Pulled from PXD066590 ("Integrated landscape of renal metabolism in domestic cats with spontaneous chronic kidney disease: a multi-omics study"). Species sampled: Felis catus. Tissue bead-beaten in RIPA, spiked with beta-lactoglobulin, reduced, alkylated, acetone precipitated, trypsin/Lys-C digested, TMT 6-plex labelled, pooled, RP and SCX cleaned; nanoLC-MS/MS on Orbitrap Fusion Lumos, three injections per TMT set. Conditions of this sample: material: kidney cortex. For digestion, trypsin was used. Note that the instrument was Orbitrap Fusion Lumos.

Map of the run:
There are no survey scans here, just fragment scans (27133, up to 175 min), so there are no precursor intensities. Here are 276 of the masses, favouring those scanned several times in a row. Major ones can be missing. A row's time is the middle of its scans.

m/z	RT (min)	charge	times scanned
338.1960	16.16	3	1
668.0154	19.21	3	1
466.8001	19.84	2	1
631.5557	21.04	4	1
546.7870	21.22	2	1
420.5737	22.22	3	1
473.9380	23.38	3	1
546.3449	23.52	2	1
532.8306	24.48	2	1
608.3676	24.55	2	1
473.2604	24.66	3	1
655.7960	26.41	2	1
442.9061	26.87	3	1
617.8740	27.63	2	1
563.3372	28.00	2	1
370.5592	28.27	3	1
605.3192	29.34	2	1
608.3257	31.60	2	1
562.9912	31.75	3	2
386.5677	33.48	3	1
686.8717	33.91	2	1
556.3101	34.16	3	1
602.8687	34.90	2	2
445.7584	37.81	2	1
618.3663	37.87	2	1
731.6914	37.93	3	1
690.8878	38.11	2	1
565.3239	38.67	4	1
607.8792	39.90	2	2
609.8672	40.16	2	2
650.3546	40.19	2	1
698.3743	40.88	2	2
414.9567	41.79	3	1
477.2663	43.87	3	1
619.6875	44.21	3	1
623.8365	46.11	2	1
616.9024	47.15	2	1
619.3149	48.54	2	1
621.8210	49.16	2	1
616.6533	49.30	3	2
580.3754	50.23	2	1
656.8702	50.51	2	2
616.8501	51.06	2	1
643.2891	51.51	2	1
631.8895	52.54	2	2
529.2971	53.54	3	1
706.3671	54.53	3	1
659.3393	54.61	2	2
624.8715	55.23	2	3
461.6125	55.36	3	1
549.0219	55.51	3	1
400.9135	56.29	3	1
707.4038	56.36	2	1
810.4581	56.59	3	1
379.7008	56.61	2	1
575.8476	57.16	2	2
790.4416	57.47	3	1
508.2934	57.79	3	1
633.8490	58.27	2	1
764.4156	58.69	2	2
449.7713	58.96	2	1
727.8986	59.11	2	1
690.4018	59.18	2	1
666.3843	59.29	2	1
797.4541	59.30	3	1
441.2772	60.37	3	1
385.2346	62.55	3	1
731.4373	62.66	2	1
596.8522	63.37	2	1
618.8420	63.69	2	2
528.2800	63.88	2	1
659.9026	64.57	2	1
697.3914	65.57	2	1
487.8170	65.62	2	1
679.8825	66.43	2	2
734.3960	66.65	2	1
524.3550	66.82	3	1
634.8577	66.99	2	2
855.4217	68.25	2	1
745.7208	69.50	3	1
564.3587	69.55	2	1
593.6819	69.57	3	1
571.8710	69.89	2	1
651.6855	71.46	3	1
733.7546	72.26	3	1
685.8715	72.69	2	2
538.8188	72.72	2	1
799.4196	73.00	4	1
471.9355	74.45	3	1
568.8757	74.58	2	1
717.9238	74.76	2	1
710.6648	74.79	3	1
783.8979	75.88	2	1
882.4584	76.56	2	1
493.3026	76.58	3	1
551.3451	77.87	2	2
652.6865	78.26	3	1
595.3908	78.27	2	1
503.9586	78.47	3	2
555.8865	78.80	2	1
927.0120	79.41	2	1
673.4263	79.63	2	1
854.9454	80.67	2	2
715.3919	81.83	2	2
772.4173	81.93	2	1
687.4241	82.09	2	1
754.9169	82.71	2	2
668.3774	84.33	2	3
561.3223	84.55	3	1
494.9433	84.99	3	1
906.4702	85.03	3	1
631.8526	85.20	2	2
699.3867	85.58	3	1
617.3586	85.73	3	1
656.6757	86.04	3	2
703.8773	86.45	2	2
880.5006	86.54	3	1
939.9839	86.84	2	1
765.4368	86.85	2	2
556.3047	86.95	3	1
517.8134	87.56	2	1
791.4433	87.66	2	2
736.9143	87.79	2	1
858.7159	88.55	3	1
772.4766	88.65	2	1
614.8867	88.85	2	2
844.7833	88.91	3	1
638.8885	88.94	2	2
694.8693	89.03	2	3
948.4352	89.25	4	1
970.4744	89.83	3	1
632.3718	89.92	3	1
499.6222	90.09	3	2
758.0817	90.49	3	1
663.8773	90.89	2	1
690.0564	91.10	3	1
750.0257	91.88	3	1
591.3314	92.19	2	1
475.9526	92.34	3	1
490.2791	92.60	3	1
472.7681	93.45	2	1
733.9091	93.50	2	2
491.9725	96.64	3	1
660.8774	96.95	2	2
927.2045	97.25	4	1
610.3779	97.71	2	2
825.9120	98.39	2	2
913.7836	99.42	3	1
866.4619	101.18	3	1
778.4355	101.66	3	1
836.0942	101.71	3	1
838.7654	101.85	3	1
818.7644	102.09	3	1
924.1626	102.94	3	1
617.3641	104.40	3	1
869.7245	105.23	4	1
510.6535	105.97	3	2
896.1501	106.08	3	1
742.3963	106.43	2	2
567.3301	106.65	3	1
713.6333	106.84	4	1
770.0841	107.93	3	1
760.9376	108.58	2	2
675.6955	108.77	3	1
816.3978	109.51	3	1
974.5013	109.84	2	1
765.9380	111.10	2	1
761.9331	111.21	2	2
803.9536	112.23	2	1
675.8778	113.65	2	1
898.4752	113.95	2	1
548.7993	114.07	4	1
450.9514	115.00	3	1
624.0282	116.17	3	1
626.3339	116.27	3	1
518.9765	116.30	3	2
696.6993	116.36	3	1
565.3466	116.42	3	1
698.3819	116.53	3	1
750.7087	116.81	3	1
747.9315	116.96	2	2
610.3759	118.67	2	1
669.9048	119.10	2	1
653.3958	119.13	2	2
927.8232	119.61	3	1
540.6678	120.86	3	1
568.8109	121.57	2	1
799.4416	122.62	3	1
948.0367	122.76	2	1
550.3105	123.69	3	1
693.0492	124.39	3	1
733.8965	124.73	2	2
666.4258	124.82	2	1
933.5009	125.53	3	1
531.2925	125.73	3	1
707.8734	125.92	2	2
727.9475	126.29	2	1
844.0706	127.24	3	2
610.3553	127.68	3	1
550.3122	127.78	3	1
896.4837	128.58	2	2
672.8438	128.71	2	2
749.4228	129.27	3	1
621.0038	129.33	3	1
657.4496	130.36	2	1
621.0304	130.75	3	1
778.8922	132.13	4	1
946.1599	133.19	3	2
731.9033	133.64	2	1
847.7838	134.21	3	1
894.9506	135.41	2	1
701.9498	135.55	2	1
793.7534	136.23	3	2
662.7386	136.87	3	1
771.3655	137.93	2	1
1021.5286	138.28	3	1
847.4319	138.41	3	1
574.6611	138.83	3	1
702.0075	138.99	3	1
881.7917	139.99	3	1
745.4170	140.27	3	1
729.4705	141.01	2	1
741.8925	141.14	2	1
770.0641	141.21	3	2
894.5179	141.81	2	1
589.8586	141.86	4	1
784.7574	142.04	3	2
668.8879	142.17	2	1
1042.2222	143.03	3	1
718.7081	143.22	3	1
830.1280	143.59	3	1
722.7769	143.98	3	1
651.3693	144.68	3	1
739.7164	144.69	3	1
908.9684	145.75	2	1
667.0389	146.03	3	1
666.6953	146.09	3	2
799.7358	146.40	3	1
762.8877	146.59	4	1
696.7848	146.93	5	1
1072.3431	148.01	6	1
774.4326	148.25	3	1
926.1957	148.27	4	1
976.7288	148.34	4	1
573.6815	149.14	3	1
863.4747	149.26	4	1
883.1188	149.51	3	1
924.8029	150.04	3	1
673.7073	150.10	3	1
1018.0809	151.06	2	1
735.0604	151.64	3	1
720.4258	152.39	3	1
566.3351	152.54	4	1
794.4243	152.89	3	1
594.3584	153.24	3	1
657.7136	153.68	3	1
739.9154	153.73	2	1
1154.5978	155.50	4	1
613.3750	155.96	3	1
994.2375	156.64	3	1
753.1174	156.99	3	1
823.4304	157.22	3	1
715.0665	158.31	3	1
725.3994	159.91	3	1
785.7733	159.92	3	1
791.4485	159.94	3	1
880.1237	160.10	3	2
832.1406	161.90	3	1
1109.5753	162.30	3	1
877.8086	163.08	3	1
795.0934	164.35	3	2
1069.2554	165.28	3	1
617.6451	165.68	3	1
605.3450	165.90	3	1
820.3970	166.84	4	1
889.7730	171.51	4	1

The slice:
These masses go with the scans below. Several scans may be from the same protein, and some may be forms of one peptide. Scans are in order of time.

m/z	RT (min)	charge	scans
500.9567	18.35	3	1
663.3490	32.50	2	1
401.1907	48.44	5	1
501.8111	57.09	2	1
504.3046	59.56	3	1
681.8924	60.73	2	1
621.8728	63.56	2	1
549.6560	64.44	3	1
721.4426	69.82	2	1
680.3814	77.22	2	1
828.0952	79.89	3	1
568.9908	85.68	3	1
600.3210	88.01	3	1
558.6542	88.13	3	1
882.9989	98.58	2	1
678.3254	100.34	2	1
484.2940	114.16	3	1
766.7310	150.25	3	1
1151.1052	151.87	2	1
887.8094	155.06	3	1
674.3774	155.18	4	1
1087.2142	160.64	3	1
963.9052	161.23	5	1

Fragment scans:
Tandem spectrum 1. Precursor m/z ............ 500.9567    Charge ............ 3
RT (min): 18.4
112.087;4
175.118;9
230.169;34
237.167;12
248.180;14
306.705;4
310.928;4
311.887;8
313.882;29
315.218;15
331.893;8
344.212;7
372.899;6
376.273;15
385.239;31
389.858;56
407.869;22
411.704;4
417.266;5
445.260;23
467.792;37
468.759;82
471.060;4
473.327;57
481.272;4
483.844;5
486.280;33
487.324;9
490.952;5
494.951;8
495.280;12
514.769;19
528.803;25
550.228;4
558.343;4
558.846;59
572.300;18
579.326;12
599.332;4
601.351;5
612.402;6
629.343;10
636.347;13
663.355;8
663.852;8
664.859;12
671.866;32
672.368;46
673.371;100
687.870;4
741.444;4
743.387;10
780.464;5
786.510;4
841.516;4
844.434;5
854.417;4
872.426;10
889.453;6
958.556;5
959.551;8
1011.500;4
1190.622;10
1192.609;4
Interpreted peaks:
112.087	immonium R-17
230.169	tag ion
237.167	y2^2+
306.705	y3-17^2+
315.218	y3^2+
344.212	b1
376.273	y1
417.266	a2
445.260	b2
473.327	y2
494.951	parent-18^3+
495.280	parent-17^3+
514.769	b7^2+
528.803	y7^2+
579.326	y8^2+
601.351	a4
612.402	y3-17
629.343	b4
741.444	y4-17
743.387	b5
844.434	a6
854.417	b6-18
872.426	b6
959.551	y6
1011.500	b7-17
Sequences that fit:
1. (tmt)-NTPSNERPK(tmt) (0.99)
Source protein: L-type lectin-like domain-containing protein (LMAN1, A0ABI7XWC2)

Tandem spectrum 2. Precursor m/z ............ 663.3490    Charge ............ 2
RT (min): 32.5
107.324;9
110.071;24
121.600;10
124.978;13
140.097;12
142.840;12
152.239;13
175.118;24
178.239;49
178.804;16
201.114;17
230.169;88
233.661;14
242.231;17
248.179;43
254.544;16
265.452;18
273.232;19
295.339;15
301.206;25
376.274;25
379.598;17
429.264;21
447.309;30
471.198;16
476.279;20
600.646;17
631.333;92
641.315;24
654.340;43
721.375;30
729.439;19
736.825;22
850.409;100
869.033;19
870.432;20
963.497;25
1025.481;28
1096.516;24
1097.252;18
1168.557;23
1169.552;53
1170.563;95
Interpreted peaks:
175.118	y1
230.169	tag ion
301.206	b1
429.264	b2
476.279	y4
654.340	parent-18^2+
721.375	b4
850.409	b5
963.497	b6
1025.481	y8
Sequences that fit:
1. (tmt)-AQYEEITSR (0.99)
Source protein: Keratin, type II cytoskeletal 7 (KRT7, A0ABI8AL73) (or a close relative)

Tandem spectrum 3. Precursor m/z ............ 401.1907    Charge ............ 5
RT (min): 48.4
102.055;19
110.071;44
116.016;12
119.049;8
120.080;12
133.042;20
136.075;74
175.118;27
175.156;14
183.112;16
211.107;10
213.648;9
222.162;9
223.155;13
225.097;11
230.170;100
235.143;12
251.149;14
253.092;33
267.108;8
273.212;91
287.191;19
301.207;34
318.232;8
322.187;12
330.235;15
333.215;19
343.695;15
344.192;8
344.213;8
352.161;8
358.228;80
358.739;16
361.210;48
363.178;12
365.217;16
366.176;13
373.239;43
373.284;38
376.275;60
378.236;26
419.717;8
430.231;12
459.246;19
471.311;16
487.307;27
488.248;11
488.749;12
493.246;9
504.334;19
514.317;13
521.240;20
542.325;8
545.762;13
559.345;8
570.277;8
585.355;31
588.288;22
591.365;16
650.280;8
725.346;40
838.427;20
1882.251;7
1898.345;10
Interpreted peaks:
102.055	immonium E
110.071	immonium H
120.080	immonium F
133.042	immonium C(cam)
136.075	immonium Y
175.118	y1
230.170	tag ion
322.187	y2
333.215	a1
352.161	int. VDH
361.210	b1
363.178	y5^2+
366.176	int. DHL
419.717	y6^2+
459.246	y3
488.248	y7^2+
488.749	y7^2+ isotope
493.246	a2
521.240	b2
545.762	y8^2+
570.277	y4-18
588.288	y4
650.280	b3
725.346	y5
838.427	y6
Sequences that fit:
1. (tmt)-MC(cam)EYVDHLHEHFR (0.99)
Source protein: L-fuconate dehydratase (ENOSF1, A0ABI7WES6)

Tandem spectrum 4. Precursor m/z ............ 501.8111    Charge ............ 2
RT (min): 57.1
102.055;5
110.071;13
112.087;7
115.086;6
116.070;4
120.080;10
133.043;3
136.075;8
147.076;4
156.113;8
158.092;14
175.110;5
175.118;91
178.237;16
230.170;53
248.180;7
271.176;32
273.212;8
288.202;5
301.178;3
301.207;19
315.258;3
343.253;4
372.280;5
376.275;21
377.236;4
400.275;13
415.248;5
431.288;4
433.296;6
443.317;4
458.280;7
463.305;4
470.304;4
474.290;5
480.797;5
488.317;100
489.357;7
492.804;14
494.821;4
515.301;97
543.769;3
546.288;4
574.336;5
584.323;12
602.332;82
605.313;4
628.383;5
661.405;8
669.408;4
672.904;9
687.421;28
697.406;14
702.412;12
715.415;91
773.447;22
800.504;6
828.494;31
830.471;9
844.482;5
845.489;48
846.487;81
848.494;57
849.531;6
Interpreted peaks:
112.087	immonium R-17
158.092	y1-17
175.118	y1
230.170	tag ion
271.176	y2-17
273.212	a1
288.202	y2
301.207	b1
372.280	a2
400.275	b2
470.304	y4-18
488.317	y4
492.804	parent-18^2+
515.301	b3
574.336	a4
584.323	b4-18
602.332	b4
687.421	a5
697.406	b5-18
702.412	y6
715.415	b5
800.504	a6
828.494	b6
Sequences that fit:
1. (tmt)-AVDSILR (0.99)
Source protein: glycerophosphocholine cholinephosphodiesterase (ENPP6, A0ABI7WY19)

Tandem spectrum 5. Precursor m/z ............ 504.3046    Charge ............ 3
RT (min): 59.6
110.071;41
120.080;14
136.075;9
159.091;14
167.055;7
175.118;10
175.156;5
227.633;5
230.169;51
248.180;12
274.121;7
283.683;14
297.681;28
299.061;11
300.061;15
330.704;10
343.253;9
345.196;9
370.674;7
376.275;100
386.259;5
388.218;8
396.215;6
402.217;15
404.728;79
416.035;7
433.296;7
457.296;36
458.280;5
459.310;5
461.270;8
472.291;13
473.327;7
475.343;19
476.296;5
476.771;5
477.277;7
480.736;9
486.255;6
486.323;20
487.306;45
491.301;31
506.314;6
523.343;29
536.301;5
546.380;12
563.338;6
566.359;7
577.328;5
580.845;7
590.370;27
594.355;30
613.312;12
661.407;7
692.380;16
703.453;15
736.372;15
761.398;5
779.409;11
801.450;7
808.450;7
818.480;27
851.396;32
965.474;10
Interpreted peaks:
110.071	immonium H
230.169	tag ion
297.681	b3^2+
343.253	b1
376.275	y1
396.215	b5-17^2+
404.728	b5^2+
457.296	b2
461.270	b6^2+
491.301	y2
566.359	a3
577.328	b3-17
590.370	y3
594.355	b3
703.453	y4
801.450	y5-17
808.450	b5
818.480	y5
Sequences that fit:
1. (tmt)-INHVDLVDK(tmt) (0.99)
Source protein: PDZ domain-containing protein (PARD3B, A0ABI7ZEG3)

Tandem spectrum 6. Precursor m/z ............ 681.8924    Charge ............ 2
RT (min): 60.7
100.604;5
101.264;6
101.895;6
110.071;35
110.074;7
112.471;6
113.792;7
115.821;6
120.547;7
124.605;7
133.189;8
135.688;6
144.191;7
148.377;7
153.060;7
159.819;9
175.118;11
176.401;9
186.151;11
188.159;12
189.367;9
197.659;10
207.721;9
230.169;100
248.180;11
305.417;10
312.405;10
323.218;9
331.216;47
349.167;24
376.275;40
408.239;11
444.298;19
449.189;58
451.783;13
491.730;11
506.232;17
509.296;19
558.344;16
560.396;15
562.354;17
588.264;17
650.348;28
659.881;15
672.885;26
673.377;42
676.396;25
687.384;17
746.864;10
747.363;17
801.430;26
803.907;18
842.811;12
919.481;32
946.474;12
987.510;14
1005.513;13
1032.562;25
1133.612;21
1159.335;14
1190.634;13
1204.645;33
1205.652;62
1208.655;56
Interpreted peaks:
230.169	tag ion
331.216	b1
376.275	y1
444.298	b2
558.344	b3
562.354	y2
672.885	parent-18^2+
673.377	parent-17^2+
676.396	y3
687.384	b4
801.430	b5
919.481	y5
987.510	b6
1032.562	y6
Sequences that fit:
1. (tmt)-TINENWK(tmt) (0.99)
Source protein: Transcription factor A, mitochondrial (TFAM, A0ABI7ZCS7)

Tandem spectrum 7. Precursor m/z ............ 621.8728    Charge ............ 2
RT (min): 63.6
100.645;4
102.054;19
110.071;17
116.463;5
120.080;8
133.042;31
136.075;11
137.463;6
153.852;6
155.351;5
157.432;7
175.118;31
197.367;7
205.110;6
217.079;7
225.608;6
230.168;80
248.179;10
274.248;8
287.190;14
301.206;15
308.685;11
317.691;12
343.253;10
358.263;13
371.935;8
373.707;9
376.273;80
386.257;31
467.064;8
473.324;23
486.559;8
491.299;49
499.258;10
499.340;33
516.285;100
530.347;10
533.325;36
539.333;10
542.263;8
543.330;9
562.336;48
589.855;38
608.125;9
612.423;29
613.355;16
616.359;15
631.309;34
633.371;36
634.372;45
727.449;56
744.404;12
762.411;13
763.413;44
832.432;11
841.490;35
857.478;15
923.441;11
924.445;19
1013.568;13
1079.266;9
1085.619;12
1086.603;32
Interpreted peaks:
175.118	y1
230.168	tag ion
287.190	b1
358.263	a2
386.257	b2
499.258	y4-17
499.340	b3
516.285	y4
612.423	b4
613.355	parent-17^2+
631.309	y5
727.449	b5
841.490	b6
857.478	y7
Sequences that fit:
1. (tmt)-GVLIN(deam)NINR (0.99)
Source protein: Eukaryotic translation initiation factor 2 subunit 1 (EIF2S1, A0ABI8AB23)

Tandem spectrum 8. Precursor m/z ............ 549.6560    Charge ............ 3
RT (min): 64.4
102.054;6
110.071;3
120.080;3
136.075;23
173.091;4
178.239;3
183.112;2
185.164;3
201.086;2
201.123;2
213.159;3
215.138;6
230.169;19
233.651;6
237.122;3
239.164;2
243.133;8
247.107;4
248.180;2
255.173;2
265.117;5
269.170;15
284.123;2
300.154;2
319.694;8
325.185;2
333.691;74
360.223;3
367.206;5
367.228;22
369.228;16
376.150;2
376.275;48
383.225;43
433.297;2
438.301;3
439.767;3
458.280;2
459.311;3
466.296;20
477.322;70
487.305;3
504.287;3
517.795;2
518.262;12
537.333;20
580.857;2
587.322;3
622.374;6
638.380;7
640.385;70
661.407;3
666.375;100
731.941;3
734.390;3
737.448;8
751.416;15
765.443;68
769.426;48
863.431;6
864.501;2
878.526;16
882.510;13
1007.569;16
Interpreted peaks:
102.054	immonium E
110.071	immonium H
136.075	immonium Y
173.091	int. AE-28
185.164	int. VL-28
201.086	int. AE
213.159	int. VL
215.138	int. LE-28
230.169	tag ion
233.651	b2^2+
237.122	int. YT-28
239.164	y2^2+
243.133	int. LE
247.107	int. YT-18
265.117	int. YT
269.170	b3^2+
300.154	int. VAE
333.691	b4^2+
367.228	b1
376.275	y1
383.225	b5^2+
438.301	a2
439.767	b6^2+
459.311	y2-18
466.296	b2
477.322	y2
504.287	b7^2+
537.333	b3
622.374	y3-18
638.380	a4
640.385	y3
666.375	b4
737.448	a5
751.416	y4-18
765.443	b5
769.426	y4
864.501	y5-18
878.526	b6
882.510	y5
1007.569	b7
Sequences that fit:
1. (tmt)-HVAEVLEYTK(tmt) (0.99)
Source protein: Eukaryotic translation initiation factor 2 subunit 1 (EIF2S1, A0ABI8AB23)

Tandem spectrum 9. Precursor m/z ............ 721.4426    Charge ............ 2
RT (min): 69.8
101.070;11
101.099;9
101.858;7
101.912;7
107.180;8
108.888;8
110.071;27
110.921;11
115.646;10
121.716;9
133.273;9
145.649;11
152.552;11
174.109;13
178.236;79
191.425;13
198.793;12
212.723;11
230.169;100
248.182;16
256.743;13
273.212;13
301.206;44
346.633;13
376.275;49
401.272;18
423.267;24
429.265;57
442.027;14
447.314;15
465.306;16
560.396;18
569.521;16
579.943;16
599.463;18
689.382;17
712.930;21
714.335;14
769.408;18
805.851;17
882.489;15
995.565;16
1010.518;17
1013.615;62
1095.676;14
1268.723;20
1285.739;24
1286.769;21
Interpreted peaks:
101.070	immonium Q
230.169	tag ion
273.212	a1
301.206	b1
376.275	y1
401.272	a2
429.265	b2
447.314	y2
560.396	y3
712.930	parent-17^2+
769.408	b5
882.489	b6
995.565	b7
1013.615	y7
Sequences that fit:
1. (tmt)-AQPENILAK(tmt) (0.99)
Source protein: Fibrillar collagen NC1 domain-containing protein (COL1A2, A0ABI7WFR3)

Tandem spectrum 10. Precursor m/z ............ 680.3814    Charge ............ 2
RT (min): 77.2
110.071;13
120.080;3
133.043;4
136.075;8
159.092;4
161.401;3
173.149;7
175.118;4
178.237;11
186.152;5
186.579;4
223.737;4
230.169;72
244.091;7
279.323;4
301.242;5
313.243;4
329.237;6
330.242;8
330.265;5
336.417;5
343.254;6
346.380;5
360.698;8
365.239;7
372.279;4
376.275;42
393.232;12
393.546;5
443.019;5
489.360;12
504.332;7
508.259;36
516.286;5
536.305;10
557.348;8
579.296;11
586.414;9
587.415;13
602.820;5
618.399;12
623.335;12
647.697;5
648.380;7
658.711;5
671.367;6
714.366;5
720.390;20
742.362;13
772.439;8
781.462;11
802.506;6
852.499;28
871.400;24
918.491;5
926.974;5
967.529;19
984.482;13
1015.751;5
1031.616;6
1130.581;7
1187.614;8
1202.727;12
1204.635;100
Interpreted peaks:
136.075	immonium Y
230.169	tag ion
365.239	a1
376.275	y1
393.232	b1
489.360	y2
508.259	b2
579.296	b3
618.399	y3
671.367	parent-18^2+
714.366	a4
742.362	b4
781.462	y4
852.499	y5
871.400	b5
967.529	y6
984.482	b6
Sequences that fit:
1. (tmt)-YDAYELK(tmt) (0.99)
Source protein: Annexin (ANXA5, A0ABI7XV86)

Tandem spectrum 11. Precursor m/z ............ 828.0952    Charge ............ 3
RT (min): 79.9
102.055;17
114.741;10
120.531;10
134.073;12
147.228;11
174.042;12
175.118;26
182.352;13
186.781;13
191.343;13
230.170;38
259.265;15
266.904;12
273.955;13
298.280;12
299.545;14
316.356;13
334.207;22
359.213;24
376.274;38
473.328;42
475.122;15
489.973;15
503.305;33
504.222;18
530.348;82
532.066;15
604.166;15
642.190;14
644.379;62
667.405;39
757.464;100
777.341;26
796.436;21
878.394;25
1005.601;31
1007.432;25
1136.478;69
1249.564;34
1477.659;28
Interpreted peaks:
102.055	immonium E
230.170	tag ion
334.207	y4^2+
376.274	y1
473.328	y2
503.305	y8^2+
530.348	y3
667.405	y4
777.341	b5
878.394	b6
1005.601	y8
1007.432	b7
1136.478	b8
1249.564	b9
1477.659	b11
Sequences that fit:
1. (tmt)-DTSEDTEELVEPVAAHGPK(tmt) (0.99)
Source protein: 26S proteasome non-ATPase regulatory subunit 1 (PSMD1, A0ABI7YI52)

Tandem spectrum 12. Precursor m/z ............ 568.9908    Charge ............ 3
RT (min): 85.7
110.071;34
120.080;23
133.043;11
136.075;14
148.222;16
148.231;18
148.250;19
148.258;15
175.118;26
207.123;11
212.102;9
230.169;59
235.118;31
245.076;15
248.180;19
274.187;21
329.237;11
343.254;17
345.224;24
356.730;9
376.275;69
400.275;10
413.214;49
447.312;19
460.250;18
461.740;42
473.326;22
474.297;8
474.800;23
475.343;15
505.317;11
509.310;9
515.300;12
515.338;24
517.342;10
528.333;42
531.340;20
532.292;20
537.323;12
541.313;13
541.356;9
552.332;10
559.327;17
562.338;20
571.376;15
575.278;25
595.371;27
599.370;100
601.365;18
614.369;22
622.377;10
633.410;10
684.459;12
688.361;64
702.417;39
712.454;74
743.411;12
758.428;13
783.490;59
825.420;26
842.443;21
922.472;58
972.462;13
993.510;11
Interpreted peaks:
110.071	immonium H
175.118	y1
207.123	int. PH-28
230.169	tag ion
235.118	int. PH
274.187	y2
343.254	b1
345.224	y3
400.275	b2
413.214	y7^2+
460.250	y4
461.740	y8^2+
509.310	b9^2+
528.333	b4
571.376	a5
575.278	y5
599.370	b5
684.459	a6
688.361	y6
712.454	b6
783.490	b7
825.420	y7
922.472	y8
993.510	y9
Sequences that fit:
1. (tmt)-LGGAALAPHLDDAVR (0.99)
Source protein: Dynein axonemal assembly factor 5 (DNAAF5, A0ABI7W9I7)

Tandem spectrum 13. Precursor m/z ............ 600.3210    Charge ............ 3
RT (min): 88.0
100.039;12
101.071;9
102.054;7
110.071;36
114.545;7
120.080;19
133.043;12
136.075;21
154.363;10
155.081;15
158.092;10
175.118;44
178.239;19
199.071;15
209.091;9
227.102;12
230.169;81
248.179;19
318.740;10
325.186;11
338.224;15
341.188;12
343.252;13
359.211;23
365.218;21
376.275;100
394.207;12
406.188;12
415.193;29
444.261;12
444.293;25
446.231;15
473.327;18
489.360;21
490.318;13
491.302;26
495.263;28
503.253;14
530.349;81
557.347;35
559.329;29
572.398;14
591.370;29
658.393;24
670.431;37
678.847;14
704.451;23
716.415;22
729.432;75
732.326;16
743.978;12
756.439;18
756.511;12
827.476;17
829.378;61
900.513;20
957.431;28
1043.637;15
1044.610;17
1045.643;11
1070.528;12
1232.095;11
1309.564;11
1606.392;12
Interpreted peaks:
101.071	immonium Q
102.054	immonium E
158.092	y1-17
175.118	y1
230.169	tag ion
343.252	b1
406.188	y7-18^2+
415.193	y7^2+
559.329	b3
658.393	b4
729.432	b5
732.326	y6
829.378	y7
957.431	y9
1070.528	y10
Sequences that fit:
1. (tmt)-LTDVAIGAPGEQENR (0.99)
Source protein: VWFA domain-containing protein (ITGAX, A0ABI7YTQ1)

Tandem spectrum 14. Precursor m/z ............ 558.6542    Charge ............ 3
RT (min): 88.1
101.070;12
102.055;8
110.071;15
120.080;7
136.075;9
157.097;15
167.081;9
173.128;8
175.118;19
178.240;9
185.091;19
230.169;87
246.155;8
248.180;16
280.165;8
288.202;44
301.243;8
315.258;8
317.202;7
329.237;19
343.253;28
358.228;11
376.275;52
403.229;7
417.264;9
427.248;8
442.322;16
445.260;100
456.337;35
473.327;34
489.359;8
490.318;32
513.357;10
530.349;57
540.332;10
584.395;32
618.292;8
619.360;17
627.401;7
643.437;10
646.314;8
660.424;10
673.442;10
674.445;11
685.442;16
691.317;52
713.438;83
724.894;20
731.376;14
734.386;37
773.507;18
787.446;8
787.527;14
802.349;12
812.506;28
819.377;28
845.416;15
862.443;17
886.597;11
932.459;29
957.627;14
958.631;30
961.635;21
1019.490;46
Interpreted peaks:
101.070	immonium Q
102.055	immonium E
230.169	tag ion
315.258	a1
343.253	b1
376.275	y1
456.337	b2
490.318	y2
584.395	b3
619.360	y3
685.442	a4
713.438	b4
734.386	y4
812.506	b5
845.416	y5-17
862.443	y5
Sequences that fit:
1. (tmt)-LLQEVQDENK(tmt) (0.99)
Source protein: Ribosome receptor lysine/proline rich domain-containing protein (KTN1, A0ABI7YLP5)

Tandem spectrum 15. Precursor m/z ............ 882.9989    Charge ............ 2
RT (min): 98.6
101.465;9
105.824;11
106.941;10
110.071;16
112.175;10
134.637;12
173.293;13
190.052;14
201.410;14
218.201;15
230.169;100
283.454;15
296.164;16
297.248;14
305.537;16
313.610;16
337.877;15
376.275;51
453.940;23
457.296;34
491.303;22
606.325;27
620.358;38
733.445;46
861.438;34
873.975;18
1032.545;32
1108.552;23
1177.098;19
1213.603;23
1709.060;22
Interpreted peaks:
230.169	tag ion
376.275	y1
457.296	b2
491.303	y2
606.325	y3
620.358	b3
733.445	b4
873.975	parent-18^2+
1032.545	y7
Sequences that fit:
1. (tmt)-QVYIQLANDDK(tmt) (0.99)
Source protein: Transcription factor A, mitochondrial (TFAM, A0ABI7ZCS7)

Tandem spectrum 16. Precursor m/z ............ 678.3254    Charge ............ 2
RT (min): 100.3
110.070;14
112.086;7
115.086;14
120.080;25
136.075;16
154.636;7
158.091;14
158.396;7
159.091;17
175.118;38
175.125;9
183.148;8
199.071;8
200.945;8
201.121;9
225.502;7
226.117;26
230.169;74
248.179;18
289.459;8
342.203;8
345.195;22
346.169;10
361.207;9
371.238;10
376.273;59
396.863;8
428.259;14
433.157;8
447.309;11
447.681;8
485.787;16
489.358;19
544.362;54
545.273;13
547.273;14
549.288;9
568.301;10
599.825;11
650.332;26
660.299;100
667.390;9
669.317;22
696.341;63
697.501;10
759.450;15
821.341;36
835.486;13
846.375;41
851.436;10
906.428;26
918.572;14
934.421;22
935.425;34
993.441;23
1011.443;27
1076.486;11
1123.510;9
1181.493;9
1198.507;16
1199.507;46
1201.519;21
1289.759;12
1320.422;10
Interpreted peaks: no assignments
Sequences that fit: no peptide assigned

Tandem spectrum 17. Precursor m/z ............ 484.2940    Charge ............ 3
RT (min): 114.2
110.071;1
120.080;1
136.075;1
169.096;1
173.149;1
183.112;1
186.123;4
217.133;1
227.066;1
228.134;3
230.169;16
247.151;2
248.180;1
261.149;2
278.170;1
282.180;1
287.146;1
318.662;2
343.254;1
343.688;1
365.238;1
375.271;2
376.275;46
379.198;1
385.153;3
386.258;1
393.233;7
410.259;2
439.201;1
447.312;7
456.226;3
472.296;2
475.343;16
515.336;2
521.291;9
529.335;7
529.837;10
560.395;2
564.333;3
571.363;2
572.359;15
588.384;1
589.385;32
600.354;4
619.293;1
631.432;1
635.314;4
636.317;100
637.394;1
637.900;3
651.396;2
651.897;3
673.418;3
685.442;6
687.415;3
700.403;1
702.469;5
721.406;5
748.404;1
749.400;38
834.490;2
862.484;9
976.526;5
Interpreted peaks:
136.075	immonium Y
228.134	int. LN
230.169	tag ion
365.238	a1
376.275	y1
393.233	b1
475.343	y2
521.291	b2
572.359	y3-17
589.385	y3
619.293	b3-17
636.317	b3
685.442	y4-17
702.469	y4
721.406	a4
749.400	b4
834.490	a5
862.484	b5
976.526	b6
Sequences that fit:
1. (tmt)-YQDLLNVK(tmt) (0.99)
Source protein: Vimentin (VIM, A0ABI7YXG4)

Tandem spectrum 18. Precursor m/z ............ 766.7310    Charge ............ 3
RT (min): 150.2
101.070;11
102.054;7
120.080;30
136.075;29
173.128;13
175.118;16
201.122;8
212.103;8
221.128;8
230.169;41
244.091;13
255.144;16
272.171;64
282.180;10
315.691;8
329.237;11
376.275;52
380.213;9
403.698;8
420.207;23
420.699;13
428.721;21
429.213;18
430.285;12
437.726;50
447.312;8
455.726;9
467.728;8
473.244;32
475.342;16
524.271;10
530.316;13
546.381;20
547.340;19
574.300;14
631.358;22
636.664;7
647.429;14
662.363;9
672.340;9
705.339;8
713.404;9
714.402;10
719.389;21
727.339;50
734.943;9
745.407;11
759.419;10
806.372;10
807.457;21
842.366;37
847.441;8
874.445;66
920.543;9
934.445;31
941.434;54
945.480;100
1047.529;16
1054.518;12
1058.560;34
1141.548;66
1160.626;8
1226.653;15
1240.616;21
Interpreted peaks:
101.070	immonium Q
102.054	immonium E
136.075	immonium Y
173.128	int. SI-28
175.118	y1
201.122	int. SI
230.169	tag ion
244.091	int. QD
255.144	y2-17
272.171	y2
329.237	b1
530.316	b3
631.358	b4
727.339	y5
759.419	b5
842.366	y6
874.445	b6
941.434	y7
945.480	b7
1054.518	y8
1058.560	b8
1141.548	y9
1226.653	b10-18
1240.616	y10
Sequences that fit:
1. (tmt)-VSNTQDALVSIVDYYEPR (0.99)
Source protein: CD109 molecule (CD109, A0ABI7YNB8)

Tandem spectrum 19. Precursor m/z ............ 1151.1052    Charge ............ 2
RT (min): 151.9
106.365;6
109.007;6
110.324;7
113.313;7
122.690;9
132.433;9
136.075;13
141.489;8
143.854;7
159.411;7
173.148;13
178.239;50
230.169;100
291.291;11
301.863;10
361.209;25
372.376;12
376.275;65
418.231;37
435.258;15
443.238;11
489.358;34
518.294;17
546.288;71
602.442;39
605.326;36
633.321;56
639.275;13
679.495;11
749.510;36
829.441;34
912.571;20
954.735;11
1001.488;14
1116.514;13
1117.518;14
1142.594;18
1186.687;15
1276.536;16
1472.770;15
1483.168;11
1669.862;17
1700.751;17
Interpreted peaks:
136.075	immonium Y
230.169	tag ion
361.209	b1
376.275	y1
418.231	b2
489.358	y2
518.294	a3
546.288	b3
602.442	y3
605.326	a4
633.321	b4
749.510	y4
829.441	b6
912.571	y5
1001.488	b8
1116.514	b9
1117.518	b9 isotope
1142.594	parent-17^2+
1276.536	b10
1472.770	y10
Sequences that fit:
1. (tmt)-MGQSPVGDDC(cam)LYFLLK(tmt) (0.99)
Source protein: Nicotinamide N-methyltransferase (NNMT, A0ABI7ZDY4)

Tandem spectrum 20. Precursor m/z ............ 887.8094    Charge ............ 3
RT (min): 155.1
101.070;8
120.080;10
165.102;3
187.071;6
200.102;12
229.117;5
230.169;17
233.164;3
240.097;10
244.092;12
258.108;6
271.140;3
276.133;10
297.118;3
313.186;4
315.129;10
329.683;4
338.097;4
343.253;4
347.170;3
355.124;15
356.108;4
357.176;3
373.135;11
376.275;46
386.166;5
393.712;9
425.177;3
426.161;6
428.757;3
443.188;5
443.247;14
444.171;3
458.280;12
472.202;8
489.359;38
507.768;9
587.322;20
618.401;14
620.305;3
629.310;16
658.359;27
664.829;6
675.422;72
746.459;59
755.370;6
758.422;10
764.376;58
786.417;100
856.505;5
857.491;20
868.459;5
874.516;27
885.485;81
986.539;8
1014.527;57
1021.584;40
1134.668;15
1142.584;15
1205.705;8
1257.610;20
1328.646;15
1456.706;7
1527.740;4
Interpreted peaks:
101.070	immonium Q
120.080	immonium F
187.071	int. DA
200.102	int. AQ
229.117	int. VE
230.169	tag ion
240.097	int. EQ-18
244.092	int. QD
258.108	int. EQ
271.140	int. AQA
276.133	int. FQ
313.186	int. QAL
315.129	int. QDA
343.253	b1
347.170	int. FQA
355.124	int. EQD-18
357.176	int. QVE
373.135	int. EQD
376.275	y1
386.166	int. DAQA
428.757	y6-18^2+
443.188	int. QDAQ
444.171	int. DEAQ
458.280	b2
472.202	int. VEQD
489.359	y2
587.322	b3
618.401	y3
658.359	b4
675.422	y4
746.459	y5
758.422	a5
786.417	b5
856.505	y6-18
857.491	y6-17
868.459	b6-17
874.516	y6
885.485	b6
986.539	a7
1014.527	b7
1021.584	y7
1134.668	y8
1142.584	b8
1205.705	y9
1257.610	b9
1328.646	b10
1456.706	b11
1527.740	b12
Sequences that fit:
1. (tmt)-IDEAQVEQDAQALFQAGELK(tmt) (0.99)
Source protein: Annexin (ANXA5, A0ABI7XV86)

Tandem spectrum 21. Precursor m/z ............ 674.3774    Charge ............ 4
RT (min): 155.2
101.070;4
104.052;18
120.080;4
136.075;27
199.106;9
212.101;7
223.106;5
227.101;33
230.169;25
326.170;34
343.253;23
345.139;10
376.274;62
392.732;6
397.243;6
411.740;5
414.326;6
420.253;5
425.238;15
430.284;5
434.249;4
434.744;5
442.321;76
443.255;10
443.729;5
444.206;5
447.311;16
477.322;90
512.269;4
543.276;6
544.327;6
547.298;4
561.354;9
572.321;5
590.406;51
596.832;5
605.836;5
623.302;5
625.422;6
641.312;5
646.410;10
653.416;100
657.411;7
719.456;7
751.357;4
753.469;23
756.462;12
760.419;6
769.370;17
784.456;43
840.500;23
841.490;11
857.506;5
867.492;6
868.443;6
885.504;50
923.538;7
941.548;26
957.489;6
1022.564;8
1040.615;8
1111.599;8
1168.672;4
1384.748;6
Interpreted peaks:
101.070	immonium Q
104.052	immonium M
136.075	immonium Y
199.106	int. TP
212.101	int. PN
227.101	int. PE
230.169	tag ion
326.170	int. PEV
343.253	b1
345.139	int. SEQ
376.274	y1
414.326	a2
425.238	int. PEVV
442.321	b2
444.206	int. VSEQ
477.322	y2
512.269	int. PEVVS
590.406	y3
625.422	a4
641.312	int. PEVVSE
653.416	b4
753.469	y4
756.462	a5
784.456	b5
840.500	y5
841.490	y5 isotope
857.506	a6
867.492	b6-18
885.504	b6
923.538	y6-18
941.548	y6
1040.615	y7
1111.599	b8
1168.672	y8
1384.748	y10
Sequences that fit:
1. (tmt)-LVPNMTPEVVSEQVTSYLTK(tmt) via the M+1 peak (0.99)
Source protein: Cytosolic non-specific dipeptidase (CNDP2, A0ABI7X4T6)

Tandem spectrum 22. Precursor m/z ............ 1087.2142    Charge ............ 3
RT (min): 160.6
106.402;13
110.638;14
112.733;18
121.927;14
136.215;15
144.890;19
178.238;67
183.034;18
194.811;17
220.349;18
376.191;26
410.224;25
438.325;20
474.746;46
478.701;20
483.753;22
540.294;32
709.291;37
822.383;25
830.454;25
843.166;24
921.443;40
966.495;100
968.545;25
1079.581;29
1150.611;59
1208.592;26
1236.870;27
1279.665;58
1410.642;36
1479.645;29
Interpreted peaks:
376.191	y3
709.291	y6
822.383	y7
921.443	y8
966.495	b6
1079.581	b7
1150.611	b8
1208.592	y11
1279.665	b9
1410.642	y13
Sequences that fit:
1. (tmt)-TLYETELAELQSQISDTSVVLSMDNSR via the M+1 peak (0.90)
Source protein: Keratin, type II cytoskeletal 7 (KRT7, A0ABI8AL73) (or a close relative)

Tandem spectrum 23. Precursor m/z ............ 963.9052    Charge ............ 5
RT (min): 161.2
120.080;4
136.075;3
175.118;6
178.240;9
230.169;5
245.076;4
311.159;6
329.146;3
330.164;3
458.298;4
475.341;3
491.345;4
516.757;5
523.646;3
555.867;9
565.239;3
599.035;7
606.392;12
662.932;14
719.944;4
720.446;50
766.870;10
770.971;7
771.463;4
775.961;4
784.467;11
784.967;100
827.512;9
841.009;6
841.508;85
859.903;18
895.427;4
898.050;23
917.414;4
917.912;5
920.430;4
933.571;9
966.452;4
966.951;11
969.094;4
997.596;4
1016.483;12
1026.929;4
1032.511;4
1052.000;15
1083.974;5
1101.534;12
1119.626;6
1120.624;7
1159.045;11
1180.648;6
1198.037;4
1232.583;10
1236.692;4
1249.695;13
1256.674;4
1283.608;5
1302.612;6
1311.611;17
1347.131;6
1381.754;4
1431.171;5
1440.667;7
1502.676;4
Interpreted peaks:
120.080	immonium F
136.075	immonium Y
175.118	y1
230.169	tag ion
245.076	int. DE
329.146	int. AAGE
330.164	int. TLD
491.345	b5^2+
555.867	b6^2+
606.392	b7^2+
662.932	b8^2+
720.446	b9^2+
766.870	y10^2+
775.961	b10-18^2+
784.967	b10^2+
841.508	b11^2+
859.903	y12^2+
898.050	b12^2+
917.414	y13^2+
917.912	y13^2+ isotope
933.571	b13^2+
966.951	y14^2+
969.094	b14^2+
997.596	b15^2+
1016.483	y15^2+
1052.000	y16^2+
1101.534	y17^2+
1159.045	y18^2+
1232.583	y19^2+
1302.612	y21-18^2+
1311.611	y21^2+
1347.131	y22^2+
1431.171	y24-18^2+
Sequences that fit:
1. (tmt)-LK(tmt)PALETLDELLAAGEAGTFDVAVVDADK(tmt)ENC(cam)AAYYER (0.99)
Source protein: Catechol-O-methyltransferase domain containing 1 (COMTD1, A0ABI7ZHH1)

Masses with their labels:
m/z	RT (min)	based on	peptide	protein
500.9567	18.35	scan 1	(tmt)-NTPSNERPK(tmt)	LMAN1
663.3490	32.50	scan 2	(tmt)-AQYEEITSR	KRT7 (or a close relative)
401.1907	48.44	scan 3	(tmt)-MC(cam)EYVDHLHEHFR	ENOSF1
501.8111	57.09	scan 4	(tmt)-AVDSILR	ENPP6
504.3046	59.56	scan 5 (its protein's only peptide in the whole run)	(tmt)-INHVDLVDK(tmt)	PARD3B (rests on one peptide)
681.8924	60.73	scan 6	(tmt)-TINENWK(tmt)	TFAM
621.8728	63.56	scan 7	(tmt)-GVLIN(deam)NINR	EIF2S1
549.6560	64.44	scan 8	(tmt)-HVAEVLEYTK(tmt)	EIF2S1
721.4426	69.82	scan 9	(tmt)-AQPENILAK(tmt)	COL1A2
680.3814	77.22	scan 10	(tmt)-YDAYELK(tmt)	ANXA5
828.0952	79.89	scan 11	(tmt)-DTSEDTEELVEPVAAHGPK(tmt)	PSMD1
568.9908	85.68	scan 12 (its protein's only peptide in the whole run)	(tmt)-LGGAALAPHLDDAVR	DNAAF5 (rests on one peptide)
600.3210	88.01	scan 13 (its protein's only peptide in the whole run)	(tmt)-LTDVAIGAPGEQENR	ITGAX (rests on one peptide)
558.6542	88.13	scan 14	(tmt)-LLQEVQDENK(tmt)	KTN1
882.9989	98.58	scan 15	(tmt)-QVYIQLANDDK(tmt)	TFAM
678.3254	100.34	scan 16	unlabelled	-
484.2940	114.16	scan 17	(tmt)-YQDLLNVK(tmt)	VIM
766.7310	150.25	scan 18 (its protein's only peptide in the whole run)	(tmt)-VSNTQDALVSIVDYYEPR	CD109 (rests on one peptide)
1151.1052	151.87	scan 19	(tmt)-MGQSPVGDDC(cam)LYFLLK(tmt)	NNMT
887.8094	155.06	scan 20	(tmt)-IDEAQVEQDAQALFQAGELK(tmt)	ANXA5
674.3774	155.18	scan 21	(tmt)-LVPNMTPEVVSEQVTSYLTK(tmt) via the M+1 peak	CNDP2
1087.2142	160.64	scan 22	(tmt)-TLYETELAELQSQISDTSVVLSMDNSR via the M+1 peak	KRT7 (or a close relative)
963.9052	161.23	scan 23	(tmt)-LK(tmt)PALETLDELLAAGEAGTFDVAVVDADK(tmt)ENC(cam)AAYYER	COMTD1

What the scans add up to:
- Scans 2 and 22: 2 peptides of Keratin, type II cytoskeletal 7 (KRT7, A0ABI8AL73). These scans cover residues 229-255 and 268-276 of its 470 residues.
- Scans 6 and 15: 2 peptides of Transcription factor A, mitochondrial (TFAM, A0ABI7ZCS7). These scans cover residues 225-231 and 239-249 of its 287 residues.
- Scans 7 and 8: 2 peptides of Eukaryotic translation initiation factor 2 subunit 1 (EIF2S1, A0ABI8AB23). These scans cover residues 114-123 and 174-182 of its 315 residues.
- Scans 10 and 20: 2 peptides of Annexin (ANXA5, A0ABI7XV86). These scans cover residues 93-99 and 169-188 of its 323 residues.